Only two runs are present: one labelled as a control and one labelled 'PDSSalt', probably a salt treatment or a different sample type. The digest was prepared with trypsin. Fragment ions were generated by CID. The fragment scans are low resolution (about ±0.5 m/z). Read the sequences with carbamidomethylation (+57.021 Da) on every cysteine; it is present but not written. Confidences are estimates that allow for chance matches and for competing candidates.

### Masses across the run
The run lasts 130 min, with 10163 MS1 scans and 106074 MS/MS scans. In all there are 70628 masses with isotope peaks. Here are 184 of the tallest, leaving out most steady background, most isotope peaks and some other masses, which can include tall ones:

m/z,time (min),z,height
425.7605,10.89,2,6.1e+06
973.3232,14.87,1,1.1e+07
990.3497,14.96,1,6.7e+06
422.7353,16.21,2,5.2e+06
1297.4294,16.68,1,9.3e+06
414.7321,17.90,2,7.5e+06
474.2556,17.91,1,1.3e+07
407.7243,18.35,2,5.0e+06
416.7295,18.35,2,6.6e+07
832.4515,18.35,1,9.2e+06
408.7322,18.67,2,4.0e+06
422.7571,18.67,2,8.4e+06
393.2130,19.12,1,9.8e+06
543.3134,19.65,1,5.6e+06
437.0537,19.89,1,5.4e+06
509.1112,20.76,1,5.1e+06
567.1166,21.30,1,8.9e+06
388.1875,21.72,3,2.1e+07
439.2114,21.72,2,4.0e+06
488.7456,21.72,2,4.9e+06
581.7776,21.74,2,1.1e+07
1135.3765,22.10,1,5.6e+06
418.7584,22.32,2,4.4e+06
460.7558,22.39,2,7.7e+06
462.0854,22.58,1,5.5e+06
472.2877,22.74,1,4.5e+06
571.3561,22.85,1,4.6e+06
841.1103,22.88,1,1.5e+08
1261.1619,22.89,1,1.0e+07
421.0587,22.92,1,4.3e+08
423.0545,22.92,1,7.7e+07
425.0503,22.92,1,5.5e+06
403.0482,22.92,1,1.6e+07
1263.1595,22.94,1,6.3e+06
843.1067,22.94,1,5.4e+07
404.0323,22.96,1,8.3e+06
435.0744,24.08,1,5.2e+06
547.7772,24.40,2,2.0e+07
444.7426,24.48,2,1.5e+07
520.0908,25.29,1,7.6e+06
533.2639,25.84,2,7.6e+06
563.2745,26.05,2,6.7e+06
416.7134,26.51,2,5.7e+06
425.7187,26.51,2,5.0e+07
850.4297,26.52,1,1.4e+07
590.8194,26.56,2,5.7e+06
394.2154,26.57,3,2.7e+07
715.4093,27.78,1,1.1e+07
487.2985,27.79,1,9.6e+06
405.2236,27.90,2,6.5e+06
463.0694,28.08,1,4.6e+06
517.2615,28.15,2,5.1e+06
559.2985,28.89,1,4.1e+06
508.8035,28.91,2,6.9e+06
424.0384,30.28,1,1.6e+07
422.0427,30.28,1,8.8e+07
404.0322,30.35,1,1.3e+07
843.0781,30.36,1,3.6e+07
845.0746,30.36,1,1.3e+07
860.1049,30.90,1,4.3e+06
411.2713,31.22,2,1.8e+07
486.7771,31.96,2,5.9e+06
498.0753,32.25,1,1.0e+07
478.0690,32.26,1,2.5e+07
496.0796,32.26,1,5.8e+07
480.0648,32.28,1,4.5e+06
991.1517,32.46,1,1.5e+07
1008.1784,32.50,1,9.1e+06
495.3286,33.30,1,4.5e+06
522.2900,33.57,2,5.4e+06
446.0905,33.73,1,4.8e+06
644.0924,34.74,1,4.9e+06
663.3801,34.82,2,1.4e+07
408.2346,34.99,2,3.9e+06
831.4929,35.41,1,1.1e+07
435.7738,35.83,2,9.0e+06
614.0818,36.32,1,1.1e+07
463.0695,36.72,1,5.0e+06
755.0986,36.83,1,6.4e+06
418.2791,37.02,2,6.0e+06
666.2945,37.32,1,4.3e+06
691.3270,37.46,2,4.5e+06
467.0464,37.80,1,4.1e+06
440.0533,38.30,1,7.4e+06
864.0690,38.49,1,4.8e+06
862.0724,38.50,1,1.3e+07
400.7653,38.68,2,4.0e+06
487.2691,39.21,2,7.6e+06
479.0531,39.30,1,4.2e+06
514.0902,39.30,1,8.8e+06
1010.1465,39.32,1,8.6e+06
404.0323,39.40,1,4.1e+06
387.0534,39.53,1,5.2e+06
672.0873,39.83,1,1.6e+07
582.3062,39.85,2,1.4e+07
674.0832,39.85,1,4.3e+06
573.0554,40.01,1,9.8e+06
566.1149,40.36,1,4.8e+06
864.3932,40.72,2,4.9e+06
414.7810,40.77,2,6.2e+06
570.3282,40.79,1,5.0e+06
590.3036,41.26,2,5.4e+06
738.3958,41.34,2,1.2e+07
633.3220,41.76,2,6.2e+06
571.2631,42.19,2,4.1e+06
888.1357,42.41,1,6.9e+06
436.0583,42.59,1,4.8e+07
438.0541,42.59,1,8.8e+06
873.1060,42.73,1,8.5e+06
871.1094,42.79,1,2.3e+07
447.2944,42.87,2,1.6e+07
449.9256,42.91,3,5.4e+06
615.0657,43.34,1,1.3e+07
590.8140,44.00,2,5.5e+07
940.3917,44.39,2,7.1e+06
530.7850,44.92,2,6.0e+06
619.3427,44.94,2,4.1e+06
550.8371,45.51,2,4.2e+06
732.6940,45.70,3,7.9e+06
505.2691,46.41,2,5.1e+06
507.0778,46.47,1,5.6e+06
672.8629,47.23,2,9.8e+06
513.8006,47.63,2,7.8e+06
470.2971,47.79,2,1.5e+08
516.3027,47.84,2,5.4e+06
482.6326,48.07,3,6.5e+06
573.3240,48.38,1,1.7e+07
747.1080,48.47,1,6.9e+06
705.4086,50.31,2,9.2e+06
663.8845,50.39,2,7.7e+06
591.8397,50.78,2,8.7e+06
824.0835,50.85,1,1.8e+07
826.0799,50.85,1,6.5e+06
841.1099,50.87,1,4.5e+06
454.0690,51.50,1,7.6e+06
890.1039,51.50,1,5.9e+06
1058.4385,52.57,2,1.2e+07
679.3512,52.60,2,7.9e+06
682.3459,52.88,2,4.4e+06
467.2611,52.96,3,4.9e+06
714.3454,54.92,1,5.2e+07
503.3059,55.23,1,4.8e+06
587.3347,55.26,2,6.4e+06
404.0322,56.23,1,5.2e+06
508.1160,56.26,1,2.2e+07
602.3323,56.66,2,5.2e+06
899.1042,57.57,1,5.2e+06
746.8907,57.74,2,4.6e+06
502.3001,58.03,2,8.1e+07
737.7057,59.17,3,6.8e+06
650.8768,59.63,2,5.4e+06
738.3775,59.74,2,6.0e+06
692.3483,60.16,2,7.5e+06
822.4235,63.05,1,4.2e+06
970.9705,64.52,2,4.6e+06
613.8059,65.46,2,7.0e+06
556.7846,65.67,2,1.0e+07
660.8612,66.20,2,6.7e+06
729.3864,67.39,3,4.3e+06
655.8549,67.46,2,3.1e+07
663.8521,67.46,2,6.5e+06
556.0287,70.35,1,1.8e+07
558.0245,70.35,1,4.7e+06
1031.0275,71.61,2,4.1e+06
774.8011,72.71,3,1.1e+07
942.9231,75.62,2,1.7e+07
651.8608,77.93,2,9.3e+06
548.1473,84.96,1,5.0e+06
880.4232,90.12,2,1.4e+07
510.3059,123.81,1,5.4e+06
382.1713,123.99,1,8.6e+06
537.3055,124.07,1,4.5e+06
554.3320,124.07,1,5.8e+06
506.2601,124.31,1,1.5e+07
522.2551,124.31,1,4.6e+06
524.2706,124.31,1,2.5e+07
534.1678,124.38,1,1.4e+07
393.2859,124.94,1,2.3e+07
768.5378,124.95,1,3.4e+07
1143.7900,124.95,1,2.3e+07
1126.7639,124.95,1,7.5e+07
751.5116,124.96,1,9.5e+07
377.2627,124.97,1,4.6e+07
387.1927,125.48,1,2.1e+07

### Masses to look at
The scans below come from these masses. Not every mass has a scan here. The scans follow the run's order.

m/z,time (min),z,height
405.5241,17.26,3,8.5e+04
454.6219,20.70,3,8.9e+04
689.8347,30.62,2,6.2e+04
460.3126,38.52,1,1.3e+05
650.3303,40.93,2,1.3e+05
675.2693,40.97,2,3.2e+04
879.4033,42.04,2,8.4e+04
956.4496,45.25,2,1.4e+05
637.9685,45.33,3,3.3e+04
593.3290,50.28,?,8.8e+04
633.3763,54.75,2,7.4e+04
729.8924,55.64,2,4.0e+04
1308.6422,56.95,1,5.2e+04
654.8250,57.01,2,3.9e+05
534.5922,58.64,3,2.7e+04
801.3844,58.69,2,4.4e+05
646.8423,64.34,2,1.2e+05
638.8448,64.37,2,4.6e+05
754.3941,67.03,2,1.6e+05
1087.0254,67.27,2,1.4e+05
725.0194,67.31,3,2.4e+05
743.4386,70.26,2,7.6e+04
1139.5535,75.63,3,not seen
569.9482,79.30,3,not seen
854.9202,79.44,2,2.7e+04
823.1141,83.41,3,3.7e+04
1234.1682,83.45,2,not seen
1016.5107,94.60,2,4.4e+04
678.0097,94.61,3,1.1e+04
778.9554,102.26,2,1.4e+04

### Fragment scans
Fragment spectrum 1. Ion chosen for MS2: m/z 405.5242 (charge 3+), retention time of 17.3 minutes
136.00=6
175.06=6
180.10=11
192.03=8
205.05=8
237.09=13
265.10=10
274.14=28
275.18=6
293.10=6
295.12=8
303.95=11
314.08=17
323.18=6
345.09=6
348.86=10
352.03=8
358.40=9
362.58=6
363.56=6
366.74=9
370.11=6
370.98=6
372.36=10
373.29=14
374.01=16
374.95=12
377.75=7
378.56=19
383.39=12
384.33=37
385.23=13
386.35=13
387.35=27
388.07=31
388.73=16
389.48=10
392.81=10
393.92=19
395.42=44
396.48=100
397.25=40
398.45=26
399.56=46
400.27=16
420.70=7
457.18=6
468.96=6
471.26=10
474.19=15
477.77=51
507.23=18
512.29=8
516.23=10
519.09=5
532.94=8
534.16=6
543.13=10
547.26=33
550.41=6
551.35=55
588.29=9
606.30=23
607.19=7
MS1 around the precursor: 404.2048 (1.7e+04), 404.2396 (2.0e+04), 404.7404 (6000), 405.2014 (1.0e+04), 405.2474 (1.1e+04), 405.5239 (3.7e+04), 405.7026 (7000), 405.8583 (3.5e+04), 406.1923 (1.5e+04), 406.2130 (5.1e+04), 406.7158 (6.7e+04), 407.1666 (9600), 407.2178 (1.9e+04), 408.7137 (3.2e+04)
Best match: LM[+15.9949]NHDNAEVR, probability 99%
Ions assigned:
175.06	y1
274.14	y2
314.08	b5^2+
399.56	parent-H2O^3+
420.70	y7^2+
471.26	b8^2+
474.19	y4
477.77	y8^2+
512.29	b4
551.35	y9^2+
588.29	y5

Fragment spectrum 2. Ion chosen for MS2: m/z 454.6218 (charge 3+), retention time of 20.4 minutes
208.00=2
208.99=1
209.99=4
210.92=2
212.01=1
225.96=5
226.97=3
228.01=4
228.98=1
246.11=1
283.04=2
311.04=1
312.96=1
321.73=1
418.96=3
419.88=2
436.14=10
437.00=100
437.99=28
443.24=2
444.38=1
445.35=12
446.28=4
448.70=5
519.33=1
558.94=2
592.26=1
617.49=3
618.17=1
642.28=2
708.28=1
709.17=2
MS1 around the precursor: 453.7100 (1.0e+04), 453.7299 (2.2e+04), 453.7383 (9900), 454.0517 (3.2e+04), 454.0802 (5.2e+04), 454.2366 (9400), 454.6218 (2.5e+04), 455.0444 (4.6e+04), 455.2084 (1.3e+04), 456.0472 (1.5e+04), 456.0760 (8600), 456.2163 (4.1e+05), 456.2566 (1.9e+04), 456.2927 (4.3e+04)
Best match: KPVAPVKPVAEVK, probability 90%
Ions assigned:
208.00	b2-H2O
225.96	b2
228.01	y2-H2O
448.70	parent-H2O^3+
617.49	y12^2+

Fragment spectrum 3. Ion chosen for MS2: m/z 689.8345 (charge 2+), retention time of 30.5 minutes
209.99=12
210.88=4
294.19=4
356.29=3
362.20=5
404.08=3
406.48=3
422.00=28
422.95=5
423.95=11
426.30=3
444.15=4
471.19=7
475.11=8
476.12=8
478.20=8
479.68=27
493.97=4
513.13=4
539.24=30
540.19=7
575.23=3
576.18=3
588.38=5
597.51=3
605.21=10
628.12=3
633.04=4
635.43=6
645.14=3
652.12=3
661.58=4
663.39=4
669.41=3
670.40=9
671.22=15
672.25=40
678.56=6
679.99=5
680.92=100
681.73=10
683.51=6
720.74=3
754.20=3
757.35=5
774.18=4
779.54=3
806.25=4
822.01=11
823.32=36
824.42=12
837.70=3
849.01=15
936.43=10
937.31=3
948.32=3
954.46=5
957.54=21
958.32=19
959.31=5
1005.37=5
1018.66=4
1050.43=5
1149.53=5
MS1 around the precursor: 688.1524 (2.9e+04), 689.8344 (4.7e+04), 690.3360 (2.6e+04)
Best match: QTVNLMSNESQK, probability 99%
Ions assigned:
362.20	y3
426.30	b4-NH3
539.24	b5-NH3
540.19	b5-NH3 13C
605.21	y5
669.41	b6-H2O
670.40	b6-NH3
680.92	parent-H2O^2+
757.35	b7-NH3
806.25	y7-NH3
823.32	y7
824.42	y7 13C
936.43	y8
937.31	y8 13C
1050.43	y9
1149.53	y10

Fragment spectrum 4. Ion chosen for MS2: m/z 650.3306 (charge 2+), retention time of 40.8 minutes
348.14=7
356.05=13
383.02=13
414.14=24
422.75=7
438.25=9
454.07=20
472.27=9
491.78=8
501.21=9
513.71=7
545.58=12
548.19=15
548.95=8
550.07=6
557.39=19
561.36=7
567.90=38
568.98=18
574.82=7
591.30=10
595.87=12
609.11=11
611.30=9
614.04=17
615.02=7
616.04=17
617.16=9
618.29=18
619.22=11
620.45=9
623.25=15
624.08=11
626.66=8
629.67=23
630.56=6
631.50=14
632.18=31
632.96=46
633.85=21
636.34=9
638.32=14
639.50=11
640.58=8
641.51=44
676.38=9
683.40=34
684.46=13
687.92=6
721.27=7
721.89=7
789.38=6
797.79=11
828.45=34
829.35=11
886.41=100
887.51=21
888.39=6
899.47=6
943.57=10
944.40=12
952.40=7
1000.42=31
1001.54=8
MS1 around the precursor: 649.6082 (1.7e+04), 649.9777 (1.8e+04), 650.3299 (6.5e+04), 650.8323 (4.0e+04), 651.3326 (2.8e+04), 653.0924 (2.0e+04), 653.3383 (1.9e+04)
Best match: GELNPLQEASGGK, probability 99%
Ions assigned:
348.14	y4
414.14	b4
548.19	y6
557.39	y11^2+
641.51	parent-H2O^2+
676.38	y7
789.38	y8
886.41	y9
887.51	y9 13C
952.40	b9
1000.42	y10
1001.54	y10 13C

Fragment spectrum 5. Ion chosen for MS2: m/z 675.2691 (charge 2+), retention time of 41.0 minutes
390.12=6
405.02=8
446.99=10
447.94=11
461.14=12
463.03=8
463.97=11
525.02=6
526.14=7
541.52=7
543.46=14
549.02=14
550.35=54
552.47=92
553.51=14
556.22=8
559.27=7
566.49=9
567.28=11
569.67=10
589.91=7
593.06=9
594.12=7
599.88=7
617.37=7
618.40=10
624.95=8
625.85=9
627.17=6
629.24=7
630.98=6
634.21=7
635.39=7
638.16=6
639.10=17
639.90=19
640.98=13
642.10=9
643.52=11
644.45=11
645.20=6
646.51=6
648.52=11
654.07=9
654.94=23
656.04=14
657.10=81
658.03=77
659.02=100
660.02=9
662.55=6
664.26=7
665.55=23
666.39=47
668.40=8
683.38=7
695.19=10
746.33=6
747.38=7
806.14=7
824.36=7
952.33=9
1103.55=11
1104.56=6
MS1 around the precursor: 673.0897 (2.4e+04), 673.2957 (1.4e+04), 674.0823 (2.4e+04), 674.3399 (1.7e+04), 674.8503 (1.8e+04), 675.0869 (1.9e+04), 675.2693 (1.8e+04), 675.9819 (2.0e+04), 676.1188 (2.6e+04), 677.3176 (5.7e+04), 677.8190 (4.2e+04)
Best match: SYM[+15.9949]QEEDFER, probability 98%
Ions assigned:
526.14	b4
550.35	y8^2+
566.49	y4
638.16	b5-NH3
666.39	parent-H2O^2+
695.19	y5
824.36	y6
952.33	y7

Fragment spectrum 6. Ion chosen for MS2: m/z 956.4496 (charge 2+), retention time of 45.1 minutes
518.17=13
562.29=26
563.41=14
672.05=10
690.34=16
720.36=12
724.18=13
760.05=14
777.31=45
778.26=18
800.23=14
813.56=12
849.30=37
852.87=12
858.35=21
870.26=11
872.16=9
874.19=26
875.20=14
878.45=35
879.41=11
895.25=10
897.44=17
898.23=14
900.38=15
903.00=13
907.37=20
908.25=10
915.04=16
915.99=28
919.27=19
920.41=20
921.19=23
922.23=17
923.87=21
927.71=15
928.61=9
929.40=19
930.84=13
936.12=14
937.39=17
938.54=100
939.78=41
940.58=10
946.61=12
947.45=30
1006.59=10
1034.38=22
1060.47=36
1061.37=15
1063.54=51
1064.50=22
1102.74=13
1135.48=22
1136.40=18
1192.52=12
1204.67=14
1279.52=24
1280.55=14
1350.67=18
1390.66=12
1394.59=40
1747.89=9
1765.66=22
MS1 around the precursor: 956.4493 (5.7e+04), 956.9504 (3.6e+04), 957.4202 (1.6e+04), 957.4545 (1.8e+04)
Best match: AADLFDSEGQTSQSNTIK, probability 99%
Ions assigned:
518.17	b5
562.29	y5
690.34	y6
720.36	b7
777.31	y7
778.26	y7 13C
849.30	b8
878.45	y8
879.41	y8 13C
947.45	parent-H2O^2+
1006.59	y9
1034.38	b10
1063.54	y10
1064.50	y10 13C
1135.48	b11
1136.40	b11 13C
1192.52	y11
1279.52	y12
1280.55	y12 13C
1350.67	b13
1394.59	y13
1765.66	b17

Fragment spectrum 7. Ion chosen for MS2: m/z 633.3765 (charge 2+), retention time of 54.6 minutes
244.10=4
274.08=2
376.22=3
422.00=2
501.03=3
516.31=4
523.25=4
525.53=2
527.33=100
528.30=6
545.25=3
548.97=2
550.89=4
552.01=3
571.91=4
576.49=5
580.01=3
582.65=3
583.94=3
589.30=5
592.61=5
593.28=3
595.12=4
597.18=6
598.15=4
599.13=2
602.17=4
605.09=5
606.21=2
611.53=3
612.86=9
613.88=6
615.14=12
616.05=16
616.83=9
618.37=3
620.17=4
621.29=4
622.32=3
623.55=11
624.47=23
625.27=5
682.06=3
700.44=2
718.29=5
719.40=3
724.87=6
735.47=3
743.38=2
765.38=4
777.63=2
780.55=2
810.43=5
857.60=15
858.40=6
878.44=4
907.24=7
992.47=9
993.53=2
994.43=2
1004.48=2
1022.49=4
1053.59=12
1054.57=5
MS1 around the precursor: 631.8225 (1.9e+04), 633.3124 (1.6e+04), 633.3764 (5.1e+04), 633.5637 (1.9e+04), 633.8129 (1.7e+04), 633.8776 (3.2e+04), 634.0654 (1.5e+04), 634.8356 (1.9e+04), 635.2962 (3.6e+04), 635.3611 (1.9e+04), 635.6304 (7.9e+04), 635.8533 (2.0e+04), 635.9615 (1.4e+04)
Best match: unknown

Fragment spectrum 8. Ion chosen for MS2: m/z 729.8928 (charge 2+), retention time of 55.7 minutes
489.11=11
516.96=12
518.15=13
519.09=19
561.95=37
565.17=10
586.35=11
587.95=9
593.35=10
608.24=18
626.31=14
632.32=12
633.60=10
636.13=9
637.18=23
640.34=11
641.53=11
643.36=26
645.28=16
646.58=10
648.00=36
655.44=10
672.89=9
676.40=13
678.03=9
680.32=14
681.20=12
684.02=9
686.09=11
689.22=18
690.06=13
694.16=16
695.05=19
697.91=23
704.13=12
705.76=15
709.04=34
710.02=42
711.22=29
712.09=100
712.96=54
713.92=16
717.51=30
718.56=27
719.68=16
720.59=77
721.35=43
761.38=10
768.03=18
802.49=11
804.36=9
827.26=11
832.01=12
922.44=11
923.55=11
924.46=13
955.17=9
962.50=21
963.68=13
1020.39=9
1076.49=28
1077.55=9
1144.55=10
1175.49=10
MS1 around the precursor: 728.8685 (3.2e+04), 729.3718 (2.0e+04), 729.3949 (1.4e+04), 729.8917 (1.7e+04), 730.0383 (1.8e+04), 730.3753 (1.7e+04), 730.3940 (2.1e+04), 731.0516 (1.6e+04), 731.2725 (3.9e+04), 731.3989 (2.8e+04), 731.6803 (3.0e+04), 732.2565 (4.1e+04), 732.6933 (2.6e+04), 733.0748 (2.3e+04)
Best match: LGLVNSADSIVGDAK, probability 99%
Ions assigned:
489.11	y5
655.44	b7
689.22	y7
720.59	parent-H2O^2+
804.36	y8
962.50	y10
963.68	y10 13C
1076.49	y11
1077.55	y11 13C
1175.49	y12

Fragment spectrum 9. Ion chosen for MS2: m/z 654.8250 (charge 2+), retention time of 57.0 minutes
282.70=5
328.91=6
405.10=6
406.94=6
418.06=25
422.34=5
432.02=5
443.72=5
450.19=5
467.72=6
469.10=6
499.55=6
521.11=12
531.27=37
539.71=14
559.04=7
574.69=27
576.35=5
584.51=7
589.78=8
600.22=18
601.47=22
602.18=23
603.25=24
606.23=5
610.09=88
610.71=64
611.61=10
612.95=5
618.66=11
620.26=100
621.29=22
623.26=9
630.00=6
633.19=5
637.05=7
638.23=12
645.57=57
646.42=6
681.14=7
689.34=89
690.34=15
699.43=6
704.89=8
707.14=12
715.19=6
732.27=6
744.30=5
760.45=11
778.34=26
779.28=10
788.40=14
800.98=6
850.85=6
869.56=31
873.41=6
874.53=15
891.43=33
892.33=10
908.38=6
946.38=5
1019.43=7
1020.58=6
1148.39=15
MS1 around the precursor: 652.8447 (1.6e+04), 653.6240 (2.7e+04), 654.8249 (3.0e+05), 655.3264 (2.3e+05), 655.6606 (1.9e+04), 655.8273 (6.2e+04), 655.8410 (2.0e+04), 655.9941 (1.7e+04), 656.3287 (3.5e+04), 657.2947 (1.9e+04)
Best match: FQSSAVSALQEAA, probability 99%
Ions assigned:
418.06	y4
450.19	b4
521.11	b5
531.27	y5
602.18	y6
603.25	b6-NH3
620.26	b6
621.29	b6 13C
645.57	parent-H2O^2+
689.34	y7
690.34	y7 13C
707.14	b7
778.34	b8
779.28	b8 13C
788.40	y8
873.41	b9-H2O
891.43	b9
892.33	b9 13C
946.38	y10
1019.43	b10
1148.39	b11

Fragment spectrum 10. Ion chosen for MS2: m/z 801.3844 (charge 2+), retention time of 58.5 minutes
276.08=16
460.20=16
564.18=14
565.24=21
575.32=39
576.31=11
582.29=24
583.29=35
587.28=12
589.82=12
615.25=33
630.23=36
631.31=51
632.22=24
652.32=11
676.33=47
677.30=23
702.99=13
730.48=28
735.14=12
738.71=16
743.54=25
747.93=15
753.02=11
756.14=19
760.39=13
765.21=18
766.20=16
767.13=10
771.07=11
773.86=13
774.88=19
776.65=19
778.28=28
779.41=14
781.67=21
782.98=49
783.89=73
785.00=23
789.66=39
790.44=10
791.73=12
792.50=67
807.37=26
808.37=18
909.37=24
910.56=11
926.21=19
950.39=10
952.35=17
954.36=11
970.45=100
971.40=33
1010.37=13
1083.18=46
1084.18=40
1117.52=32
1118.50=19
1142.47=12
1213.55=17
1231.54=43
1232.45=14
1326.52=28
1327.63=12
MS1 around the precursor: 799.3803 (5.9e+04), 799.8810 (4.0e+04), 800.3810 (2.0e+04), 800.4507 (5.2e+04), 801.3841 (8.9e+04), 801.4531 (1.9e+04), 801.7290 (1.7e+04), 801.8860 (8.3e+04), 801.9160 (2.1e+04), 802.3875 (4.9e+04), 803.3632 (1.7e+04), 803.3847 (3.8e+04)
Best match: AAVENFYMTDAITR, probability 99%
Ions assigned:
276.08	y2
460.20	y4
575.32	y5
576.31	y5 13C
615.25	b6-NH3
676.33	y6
677.30	y6 13C
730.48	y12^2+
778.28	b7-NH3
779.41	b7-NH3 13C
792.50	parent-H2O^2+
807.37	y7
909.37	b8-NH3
910.56	b8-NH3 13C
970.45	y8
971.40	y8 13C
1010.37	b9-NH3
1117.52	y9
1118.50	y9 13C
1142.47	b10
1213.55	b11 or y10-H2O
1231.54	y10
1232.45	y10 13C
1326.52	b12
1327.63	b12 13C

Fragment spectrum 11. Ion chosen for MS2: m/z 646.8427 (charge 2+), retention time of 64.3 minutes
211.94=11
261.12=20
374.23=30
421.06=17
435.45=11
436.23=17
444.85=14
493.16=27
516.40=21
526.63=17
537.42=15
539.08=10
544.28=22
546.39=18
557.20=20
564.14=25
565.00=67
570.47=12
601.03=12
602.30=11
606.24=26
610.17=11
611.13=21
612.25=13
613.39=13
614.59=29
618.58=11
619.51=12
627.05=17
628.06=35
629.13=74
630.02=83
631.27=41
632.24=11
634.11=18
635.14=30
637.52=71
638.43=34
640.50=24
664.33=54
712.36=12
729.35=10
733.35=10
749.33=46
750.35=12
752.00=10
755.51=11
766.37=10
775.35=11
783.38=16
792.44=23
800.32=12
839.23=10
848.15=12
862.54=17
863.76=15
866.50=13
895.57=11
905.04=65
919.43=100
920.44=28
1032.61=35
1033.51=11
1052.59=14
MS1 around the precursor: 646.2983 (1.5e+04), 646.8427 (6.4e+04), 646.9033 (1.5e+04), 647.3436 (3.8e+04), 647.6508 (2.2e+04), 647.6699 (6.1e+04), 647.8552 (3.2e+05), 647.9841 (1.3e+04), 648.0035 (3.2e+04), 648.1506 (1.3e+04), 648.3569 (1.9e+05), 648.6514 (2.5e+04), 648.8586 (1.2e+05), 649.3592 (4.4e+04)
Best match: M[+15.9949]LLGLNAAGFGGR, probability 99%
Ions assigned:
261.12	b2
374.23	b3
436.23	y4
493.16	y5
544.28	b5
564.14	y6
635.14	y7
637.52	parent-H2O^2+
712.36	b7-NH3
729.35	b7
749.33	y8
750.35	y8 13C
783.38	b8-NH3
800.32	b8
862.54	y9
919.43	y10
920.44	y10 13C
1032.61	y11
1033.51	y11 13C

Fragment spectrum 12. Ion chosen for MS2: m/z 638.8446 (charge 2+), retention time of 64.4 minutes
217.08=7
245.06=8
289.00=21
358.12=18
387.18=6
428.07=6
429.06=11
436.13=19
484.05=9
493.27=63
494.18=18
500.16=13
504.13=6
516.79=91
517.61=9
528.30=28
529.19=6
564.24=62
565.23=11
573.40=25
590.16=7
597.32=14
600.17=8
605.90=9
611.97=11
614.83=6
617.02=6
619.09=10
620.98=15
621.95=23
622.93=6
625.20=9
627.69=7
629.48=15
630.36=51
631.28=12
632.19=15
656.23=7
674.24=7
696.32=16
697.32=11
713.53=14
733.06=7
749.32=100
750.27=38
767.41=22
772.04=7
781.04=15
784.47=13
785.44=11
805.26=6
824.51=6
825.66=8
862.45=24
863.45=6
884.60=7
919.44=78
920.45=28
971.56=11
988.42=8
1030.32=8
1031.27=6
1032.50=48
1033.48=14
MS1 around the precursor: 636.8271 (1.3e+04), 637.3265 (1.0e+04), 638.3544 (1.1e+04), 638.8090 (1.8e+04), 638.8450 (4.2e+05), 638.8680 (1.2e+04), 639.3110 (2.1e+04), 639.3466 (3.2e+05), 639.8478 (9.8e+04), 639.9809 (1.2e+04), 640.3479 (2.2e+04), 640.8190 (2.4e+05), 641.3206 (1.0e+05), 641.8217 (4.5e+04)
Compared with scan 11, the neutral mass is about 16.00 Da lighter. Recurring here: scan 11's y4, y5, y6, y8, y9, y10 and y11. Moved by the same mass: scan 11's b2 to 245.06, b3 to 358.12, b5 to 528.30, b8 to 784.47.
Best match: MLLGLNAAGFGGR, probability 99%
Ions assigned:
217.08	a2
245.06	b2
289.00	y3
358.12	b3
387.18	a4
436.13	y4
493.27	y5
494.18	y5 13C
516.79	y11^2+
528.30	b5
529.19	b5 13C
564.24	y6
565.23	y6 13C
573.40	y12^2+
625.20	b6-NH3
696.32	b7-NH3
749.32	y8
750.27	y8 13C
767.41	b8-NH3
784.47	b8
824.51	b9-NH3
862.45	y9
863.45	y9 13C
919.44	y10
920.45	y10 13C
988.42	b10
1032.50	y11
1033.48	y11 13C

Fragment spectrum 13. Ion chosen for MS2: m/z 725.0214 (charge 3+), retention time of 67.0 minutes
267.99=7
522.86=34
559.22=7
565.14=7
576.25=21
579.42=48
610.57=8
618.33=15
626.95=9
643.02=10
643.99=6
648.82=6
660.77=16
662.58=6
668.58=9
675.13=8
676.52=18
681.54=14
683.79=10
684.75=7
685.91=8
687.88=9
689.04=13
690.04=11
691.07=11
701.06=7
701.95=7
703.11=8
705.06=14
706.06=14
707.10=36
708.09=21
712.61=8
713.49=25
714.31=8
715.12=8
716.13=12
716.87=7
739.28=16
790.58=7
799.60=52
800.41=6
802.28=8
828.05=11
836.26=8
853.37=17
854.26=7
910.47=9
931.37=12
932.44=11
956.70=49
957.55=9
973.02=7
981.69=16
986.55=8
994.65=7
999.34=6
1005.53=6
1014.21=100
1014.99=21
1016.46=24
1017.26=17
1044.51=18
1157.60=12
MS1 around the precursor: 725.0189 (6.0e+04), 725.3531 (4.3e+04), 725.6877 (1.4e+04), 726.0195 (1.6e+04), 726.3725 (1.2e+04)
Best match: NPPPPEGIEIIYNYGKEDQ, probability 99%
Ions assigned:
522.86	b10^2+
559.22	y5-NH3
565.14	y9^2+
576.25	y5
579.42	b11^2+
660.77	b12^2+
739.28	y6
799.60	b14^2+
802.28	b8
828.05	b15^2+
853.37	y7
854.26	y7 13C
931.37	b9
956.70	b17^2+
981.69	y17^2+
999.34	y8-NH3
1014.21	b18^2+
1016.46	y8
1044.51	b10
1157.60	b11

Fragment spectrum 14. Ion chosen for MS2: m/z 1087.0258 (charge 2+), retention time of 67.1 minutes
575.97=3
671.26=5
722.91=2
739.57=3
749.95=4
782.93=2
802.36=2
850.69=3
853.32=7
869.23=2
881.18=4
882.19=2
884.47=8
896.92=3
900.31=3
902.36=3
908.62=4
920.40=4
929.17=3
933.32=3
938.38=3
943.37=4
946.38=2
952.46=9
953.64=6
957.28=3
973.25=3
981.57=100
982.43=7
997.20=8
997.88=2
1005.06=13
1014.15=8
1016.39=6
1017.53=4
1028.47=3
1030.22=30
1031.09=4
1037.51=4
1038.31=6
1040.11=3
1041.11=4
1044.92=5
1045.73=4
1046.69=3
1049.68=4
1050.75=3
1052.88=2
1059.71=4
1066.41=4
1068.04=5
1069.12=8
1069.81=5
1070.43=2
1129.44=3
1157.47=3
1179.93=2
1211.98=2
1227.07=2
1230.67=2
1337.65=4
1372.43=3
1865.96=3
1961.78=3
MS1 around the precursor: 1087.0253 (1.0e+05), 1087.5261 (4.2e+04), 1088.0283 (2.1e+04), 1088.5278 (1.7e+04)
The same neutral mass as scan 13, at another charge and at about the same time. Shared peaks include scan 13's b8, b11, y7, y8 and y17^2+.
Best match: NPPPPEGIEIIYNYGKEDQ, probability 99%
Ions assigned:
671.26	b7-H2O
802.36	b8
853.32	y7
884.47	y15^2+
981.57	y17^2+
1005.06	b18-H2O^2+
1016.39	y8
1017.53	y8 13C
1030.22	y18^2+
1129.44	y9
1157.47	b11
1961.78	y17

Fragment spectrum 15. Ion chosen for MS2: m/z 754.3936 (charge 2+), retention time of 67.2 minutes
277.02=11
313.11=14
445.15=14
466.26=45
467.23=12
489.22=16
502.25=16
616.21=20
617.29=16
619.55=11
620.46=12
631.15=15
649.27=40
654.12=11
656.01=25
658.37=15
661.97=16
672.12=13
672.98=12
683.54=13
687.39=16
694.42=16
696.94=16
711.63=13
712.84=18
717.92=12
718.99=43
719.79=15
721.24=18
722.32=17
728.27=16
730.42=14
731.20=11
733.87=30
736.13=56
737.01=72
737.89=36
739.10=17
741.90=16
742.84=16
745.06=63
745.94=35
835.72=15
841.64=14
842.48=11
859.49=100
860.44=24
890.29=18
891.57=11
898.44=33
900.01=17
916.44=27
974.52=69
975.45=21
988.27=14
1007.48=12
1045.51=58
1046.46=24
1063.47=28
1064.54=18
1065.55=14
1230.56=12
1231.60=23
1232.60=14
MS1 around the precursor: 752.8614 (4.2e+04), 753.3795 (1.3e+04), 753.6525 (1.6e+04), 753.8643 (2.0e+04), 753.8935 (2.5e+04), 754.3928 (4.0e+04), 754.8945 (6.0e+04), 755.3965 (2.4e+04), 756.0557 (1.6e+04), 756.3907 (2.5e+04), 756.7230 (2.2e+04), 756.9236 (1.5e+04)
Best match: FESVADPLFNQLK, probability 99%
Ions assigned:
277.02	b2
445.15	b4-H2O
502.25	y4
631.15	b6-H2O
649.27	b6 or y5
728.27	b7-H2O
745.06	parent-H2O^2+
859.49	y7
860.44	y7 13C
974.52	y8
975.45	y8 13C
1045.51	y9
1046.46	y9 13C
1230.56	b11-H2O
1231.60	y11
1232.60	y11 13C

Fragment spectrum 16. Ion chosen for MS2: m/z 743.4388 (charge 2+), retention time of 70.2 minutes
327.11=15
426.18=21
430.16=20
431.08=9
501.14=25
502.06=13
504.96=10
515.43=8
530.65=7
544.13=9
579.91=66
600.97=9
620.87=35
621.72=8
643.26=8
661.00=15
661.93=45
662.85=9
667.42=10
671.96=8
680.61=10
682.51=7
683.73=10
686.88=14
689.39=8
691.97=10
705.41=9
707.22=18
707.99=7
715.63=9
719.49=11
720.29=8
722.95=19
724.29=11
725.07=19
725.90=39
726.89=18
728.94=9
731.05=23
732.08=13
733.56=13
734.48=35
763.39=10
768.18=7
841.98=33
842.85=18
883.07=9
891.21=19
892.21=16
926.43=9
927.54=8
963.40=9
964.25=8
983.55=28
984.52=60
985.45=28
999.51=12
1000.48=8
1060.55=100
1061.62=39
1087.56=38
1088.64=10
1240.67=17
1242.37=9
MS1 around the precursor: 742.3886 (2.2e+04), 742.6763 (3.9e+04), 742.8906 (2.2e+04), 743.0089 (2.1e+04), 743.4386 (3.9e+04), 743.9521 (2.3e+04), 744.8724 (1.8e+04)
Best match: LNVVPTVTM[+15.9949]LGVVK, probability 99%
Ions assigned:
327.11	b3
426.18	b4
515.43	y5
530.65	y10^2+
686.88	y13^2+
705.41	b7-H2O
734.48	parent-H2O^2+
763.39	y7
963.40	y9
1060.55	y10
1061.62	y10 13C
1240.67	b12 or y12-H2O

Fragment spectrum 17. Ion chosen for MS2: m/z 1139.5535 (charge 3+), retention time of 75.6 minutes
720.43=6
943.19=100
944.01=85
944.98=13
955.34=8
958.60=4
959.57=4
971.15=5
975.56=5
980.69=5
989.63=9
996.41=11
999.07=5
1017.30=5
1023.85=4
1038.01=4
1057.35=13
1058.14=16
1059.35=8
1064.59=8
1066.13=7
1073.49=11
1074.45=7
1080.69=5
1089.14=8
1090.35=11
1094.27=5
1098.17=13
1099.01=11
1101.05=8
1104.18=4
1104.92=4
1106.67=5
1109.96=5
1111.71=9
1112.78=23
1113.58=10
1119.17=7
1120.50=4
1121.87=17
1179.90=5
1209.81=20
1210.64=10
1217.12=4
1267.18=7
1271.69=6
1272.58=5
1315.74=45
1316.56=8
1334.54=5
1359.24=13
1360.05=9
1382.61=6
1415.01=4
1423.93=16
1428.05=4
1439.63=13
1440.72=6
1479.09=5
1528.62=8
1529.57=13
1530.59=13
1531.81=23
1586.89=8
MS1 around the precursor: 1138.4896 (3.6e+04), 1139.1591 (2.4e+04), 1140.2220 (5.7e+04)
Best match: ILQSEESPDPSTDLEHAQPAPDPVLDEFLAR, probability 90%
Ions assigned:
720.43	y13^2+
989.63	b18^2+
1038.01	b19^2+
1073.49	b20^2+
1121.87	b21^2+
1209.81	y22^2+
1267.18	y23^2+
1271.69	y11
1272.58	y11 13C
1315.74	y24^2+
1359.24	y25^2+
1423.93	y26^2+
1439.63	y13
1440.72	y13 13C
1529.57	b28^2+
1531.81	y28^2+

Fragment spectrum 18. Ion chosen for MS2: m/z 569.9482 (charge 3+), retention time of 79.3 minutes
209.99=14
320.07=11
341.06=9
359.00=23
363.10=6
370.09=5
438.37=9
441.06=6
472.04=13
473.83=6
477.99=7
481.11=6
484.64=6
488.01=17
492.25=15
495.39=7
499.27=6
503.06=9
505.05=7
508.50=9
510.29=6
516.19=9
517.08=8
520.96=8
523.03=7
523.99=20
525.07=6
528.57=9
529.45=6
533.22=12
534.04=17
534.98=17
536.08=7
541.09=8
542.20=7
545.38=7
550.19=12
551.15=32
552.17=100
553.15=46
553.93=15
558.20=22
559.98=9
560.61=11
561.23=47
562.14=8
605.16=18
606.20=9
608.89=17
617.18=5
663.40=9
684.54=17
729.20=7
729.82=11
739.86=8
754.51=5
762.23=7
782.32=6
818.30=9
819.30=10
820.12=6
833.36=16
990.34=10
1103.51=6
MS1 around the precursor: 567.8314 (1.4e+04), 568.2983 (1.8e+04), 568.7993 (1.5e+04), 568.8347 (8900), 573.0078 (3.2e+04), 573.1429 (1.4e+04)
Best match: YSPEGEVLDILEDTK, probability 90%
Ions assigned:
320.07	a3
363.10	y3
438.37	b8^2+
473.83	y8^2+
492.25	y4
516.19	b5-H2O
534.04	b5
552.17	b10^2+
605.16	y5
606.20	y5 13C
608.89	b11^2+
729.82	y13^2+
762.23	b7
833.36	y7
990.34	b9
1103.51	b10

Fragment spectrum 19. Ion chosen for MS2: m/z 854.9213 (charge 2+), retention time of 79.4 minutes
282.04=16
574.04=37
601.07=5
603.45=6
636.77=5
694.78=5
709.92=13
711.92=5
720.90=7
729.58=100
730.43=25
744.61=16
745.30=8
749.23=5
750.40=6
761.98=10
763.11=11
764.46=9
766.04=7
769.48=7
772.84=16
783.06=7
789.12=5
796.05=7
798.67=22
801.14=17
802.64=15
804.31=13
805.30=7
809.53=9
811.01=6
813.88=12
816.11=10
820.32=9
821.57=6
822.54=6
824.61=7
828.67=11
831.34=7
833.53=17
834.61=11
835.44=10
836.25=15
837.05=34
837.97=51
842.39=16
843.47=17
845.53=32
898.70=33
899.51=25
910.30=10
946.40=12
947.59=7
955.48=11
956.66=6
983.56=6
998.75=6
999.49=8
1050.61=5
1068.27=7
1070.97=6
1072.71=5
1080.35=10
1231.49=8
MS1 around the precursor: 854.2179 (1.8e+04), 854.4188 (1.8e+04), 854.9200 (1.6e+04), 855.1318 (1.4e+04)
Best match: YSPEGEVLDILEDTK selected as M+1, probability 55%
Ions assigned:
729.58	y13^2+
772.84	y14^2+
833.53	y7
834.61	y7 13C
845.53	parent-H2O^2+
946.40	y8
947.59	y8 13C
1231.49	y11

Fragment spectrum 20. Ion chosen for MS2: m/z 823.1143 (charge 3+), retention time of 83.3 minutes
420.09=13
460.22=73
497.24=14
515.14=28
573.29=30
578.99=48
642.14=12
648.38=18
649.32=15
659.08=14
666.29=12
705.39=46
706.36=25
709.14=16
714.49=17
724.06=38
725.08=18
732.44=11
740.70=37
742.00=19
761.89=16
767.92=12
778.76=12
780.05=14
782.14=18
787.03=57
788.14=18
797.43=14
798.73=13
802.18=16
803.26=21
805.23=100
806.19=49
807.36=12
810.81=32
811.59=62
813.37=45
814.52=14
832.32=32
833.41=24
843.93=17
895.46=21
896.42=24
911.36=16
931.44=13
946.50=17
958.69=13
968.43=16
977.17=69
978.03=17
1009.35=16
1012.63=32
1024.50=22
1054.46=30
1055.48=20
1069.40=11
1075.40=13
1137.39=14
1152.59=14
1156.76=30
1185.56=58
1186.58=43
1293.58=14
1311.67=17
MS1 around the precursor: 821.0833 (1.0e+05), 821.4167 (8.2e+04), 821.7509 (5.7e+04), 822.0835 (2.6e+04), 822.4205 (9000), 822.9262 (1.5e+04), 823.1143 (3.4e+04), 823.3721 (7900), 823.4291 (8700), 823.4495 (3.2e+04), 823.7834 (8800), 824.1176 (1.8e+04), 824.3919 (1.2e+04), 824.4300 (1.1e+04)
Best match: GDGTLAPVAIELSSPLIQGDLTTAK, probability 99%
Ions assigned:
420.09	y4
497.24	b6-H2O
515.14	b6
578.99	y11^2+
648.38	y6
666.29	y13^2+
705.39	y7
706.36	y7 13C
761.89	b16^2+
787.03	y15^2+
833.41	y8
843.93	y16^2+
895.46	b10
946.50	y9
977.17	y19^2+
1012.63	y20^2+
1024.50	b11
1069.40	y21^2+
1075.40	b22^2+
1156.76	y11
1311.67	b14

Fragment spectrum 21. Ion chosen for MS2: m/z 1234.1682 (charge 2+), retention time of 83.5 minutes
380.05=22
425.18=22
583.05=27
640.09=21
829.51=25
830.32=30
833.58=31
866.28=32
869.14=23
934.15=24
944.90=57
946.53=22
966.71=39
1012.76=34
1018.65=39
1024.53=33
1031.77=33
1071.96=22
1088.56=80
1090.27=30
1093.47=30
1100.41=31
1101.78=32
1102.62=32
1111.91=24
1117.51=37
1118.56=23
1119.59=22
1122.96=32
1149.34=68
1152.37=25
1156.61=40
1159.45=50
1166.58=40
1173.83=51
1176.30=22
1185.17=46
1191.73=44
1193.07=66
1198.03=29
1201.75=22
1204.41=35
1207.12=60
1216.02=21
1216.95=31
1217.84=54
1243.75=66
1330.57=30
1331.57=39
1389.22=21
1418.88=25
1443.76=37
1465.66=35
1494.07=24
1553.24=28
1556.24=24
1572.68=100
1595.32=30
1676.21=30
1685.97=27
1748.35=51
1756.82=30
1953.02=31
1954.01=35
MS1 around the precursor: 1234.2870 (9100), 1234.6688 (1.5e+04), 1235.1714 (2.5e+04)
Same neutral mass as scan 20, at another charge and at about the same time. Shared peaks include that scan's b11, y8, y9, y11 and y20^2+.
Best match: GDGTLAPVAIELSSPLIQGDLTTAK, probability 99%
Ions assigned:
833.58	y8
946.53	y9
1012.76	y20^2+
1024.53	b11
1156.61	y11
1243.75	y12
1330.57	y13
1443.76	y14
1572.68	y15
1685.97	y16
1756.82	y17
1953.02	y19
1954.01	y19 13C

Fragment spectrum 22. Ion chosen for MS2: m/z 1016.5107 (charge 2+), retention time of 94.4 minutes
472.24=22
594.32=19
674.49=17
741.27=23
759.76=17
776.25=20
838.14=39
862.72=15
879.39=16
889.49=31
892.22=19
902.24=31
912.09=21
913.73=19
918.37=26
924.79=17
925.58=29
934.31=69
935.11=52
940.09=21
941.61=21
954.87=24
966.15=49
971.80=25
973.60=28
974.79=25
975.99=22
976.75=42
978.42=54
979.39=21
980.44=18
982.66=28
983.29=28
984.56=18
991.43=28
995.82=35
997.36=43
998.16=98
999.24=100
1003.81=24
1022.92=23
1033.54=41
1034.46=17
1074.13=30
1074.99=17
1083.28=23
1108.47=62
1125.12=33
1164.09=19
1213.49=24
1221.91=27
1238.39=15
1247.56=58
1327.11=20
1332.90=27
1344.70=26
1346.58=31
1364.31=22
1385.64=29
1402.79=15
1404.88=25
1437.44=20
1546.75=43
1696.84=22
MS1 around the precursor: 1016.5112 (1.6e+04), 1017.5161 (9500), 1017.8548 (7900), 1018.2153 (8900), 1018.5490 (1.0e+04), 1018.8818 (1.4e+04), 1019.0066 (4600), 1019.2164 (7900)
Best match: EDGLASIVDVMTSELPVEK, probability 90%
Ions assigned:
472.24	y4
902.24	y8
999.24	b10
1033.54	y9
1034.46	y9 13C
1213.49	b12-H2O
1247.56	y11
1346.58	y12
1546.75	y14

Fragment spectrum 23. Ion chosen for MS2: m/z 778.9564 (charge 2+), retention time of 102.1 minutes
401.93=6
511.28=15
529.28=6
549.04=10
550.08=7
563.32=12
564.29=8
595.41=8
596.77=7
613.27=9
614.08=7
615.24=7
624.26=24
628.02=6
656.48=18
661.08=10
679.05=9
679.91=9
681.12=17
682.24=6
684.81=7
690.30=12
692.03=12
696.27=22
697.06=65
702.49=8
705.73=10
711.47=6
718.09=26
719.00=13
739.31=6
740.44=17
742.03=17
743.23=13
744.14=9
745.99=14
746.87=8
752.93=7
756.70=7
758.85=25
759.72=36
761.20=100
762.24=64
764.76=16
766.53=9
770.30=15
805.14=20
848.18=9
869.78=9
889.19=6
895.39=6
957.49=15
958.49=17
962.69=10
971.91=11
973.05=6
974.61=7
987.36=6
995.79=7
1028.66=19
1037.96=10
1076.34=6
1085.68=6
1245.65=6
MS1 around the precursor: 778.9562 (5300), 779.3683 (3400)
Best match: GSLGTIAPIAIGFIVGA, probability 20% / AELASGAVSSLLGLLR, probability 5%
Different peptides fit this precursor.
Ions assigned (best match):
511.28	b6-H2O
529.28	b6
563.32	y6
697.06	b8
957.49	y10
1028.66	y11

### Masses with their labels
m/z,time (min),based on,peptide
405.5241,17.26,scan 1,LM[+15.9949]NHDNAEVR
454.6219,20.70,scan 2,KPVAPVKPVAEVK
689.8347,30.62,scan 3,QTVNLMSNESQK
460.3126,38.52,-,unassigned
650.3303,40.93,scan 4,GELNPLQEASGGK
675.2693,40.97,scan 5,SYM[+15.9949]QEEDFER
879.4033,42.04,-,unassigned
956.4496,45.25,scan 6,AADLFDSEGQTSQSNTIK
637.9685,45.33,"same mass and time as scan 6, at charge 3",AADLFDSEGQTSQSNTIK
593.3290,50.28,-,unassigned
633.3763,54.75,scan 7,unassigned
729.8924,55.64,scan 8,LGLVNSADSIVGDAK
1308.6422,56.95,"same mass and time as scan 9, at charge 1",FQSSAVSALQEAA
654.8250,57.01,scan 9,FQSSAVSALQEAA
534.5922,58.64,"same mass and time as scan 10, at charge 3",AAVENFYMTDAITR
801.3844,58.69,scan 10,AAVENFYMTDAITR
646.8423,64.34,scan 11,M[+15.9949]LLGLNAAGFGGR
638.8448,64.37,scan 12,MLLGLNAAGFGGR
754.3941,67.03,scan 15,FESVADPLFNQLK
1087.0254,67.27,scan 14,NPPPPEGIEIIYNYGKEDQ
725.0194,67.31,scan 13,NPPPPEGIEIIYNYGKEDQ
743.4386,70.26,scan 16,LNVVPTVTM[+15.9949]LGVVK
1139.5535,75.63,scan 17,ILQSEESPDPSTDLEHAQPAPDPVLDEFLAR
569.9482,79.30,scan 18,YSPEGEVLDILEDTK
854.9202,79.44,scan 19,YSPEGEVLDILEDTK selected as M+1 (uncertain)
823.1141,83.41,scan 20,GDGTLAPVAIELSSPLIQGDLTTAK
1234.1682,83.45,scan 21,GDGTLAPVAIELSSPLIQGDLTTAK
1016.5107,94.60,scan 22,EDGLASIVDVMTSELPVEK
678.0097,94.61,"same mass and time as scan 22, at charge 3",EDGLASIVDVMTSELPVEK
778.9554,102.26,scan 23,GSLGTIAPIAIGFIVGA (only a guess)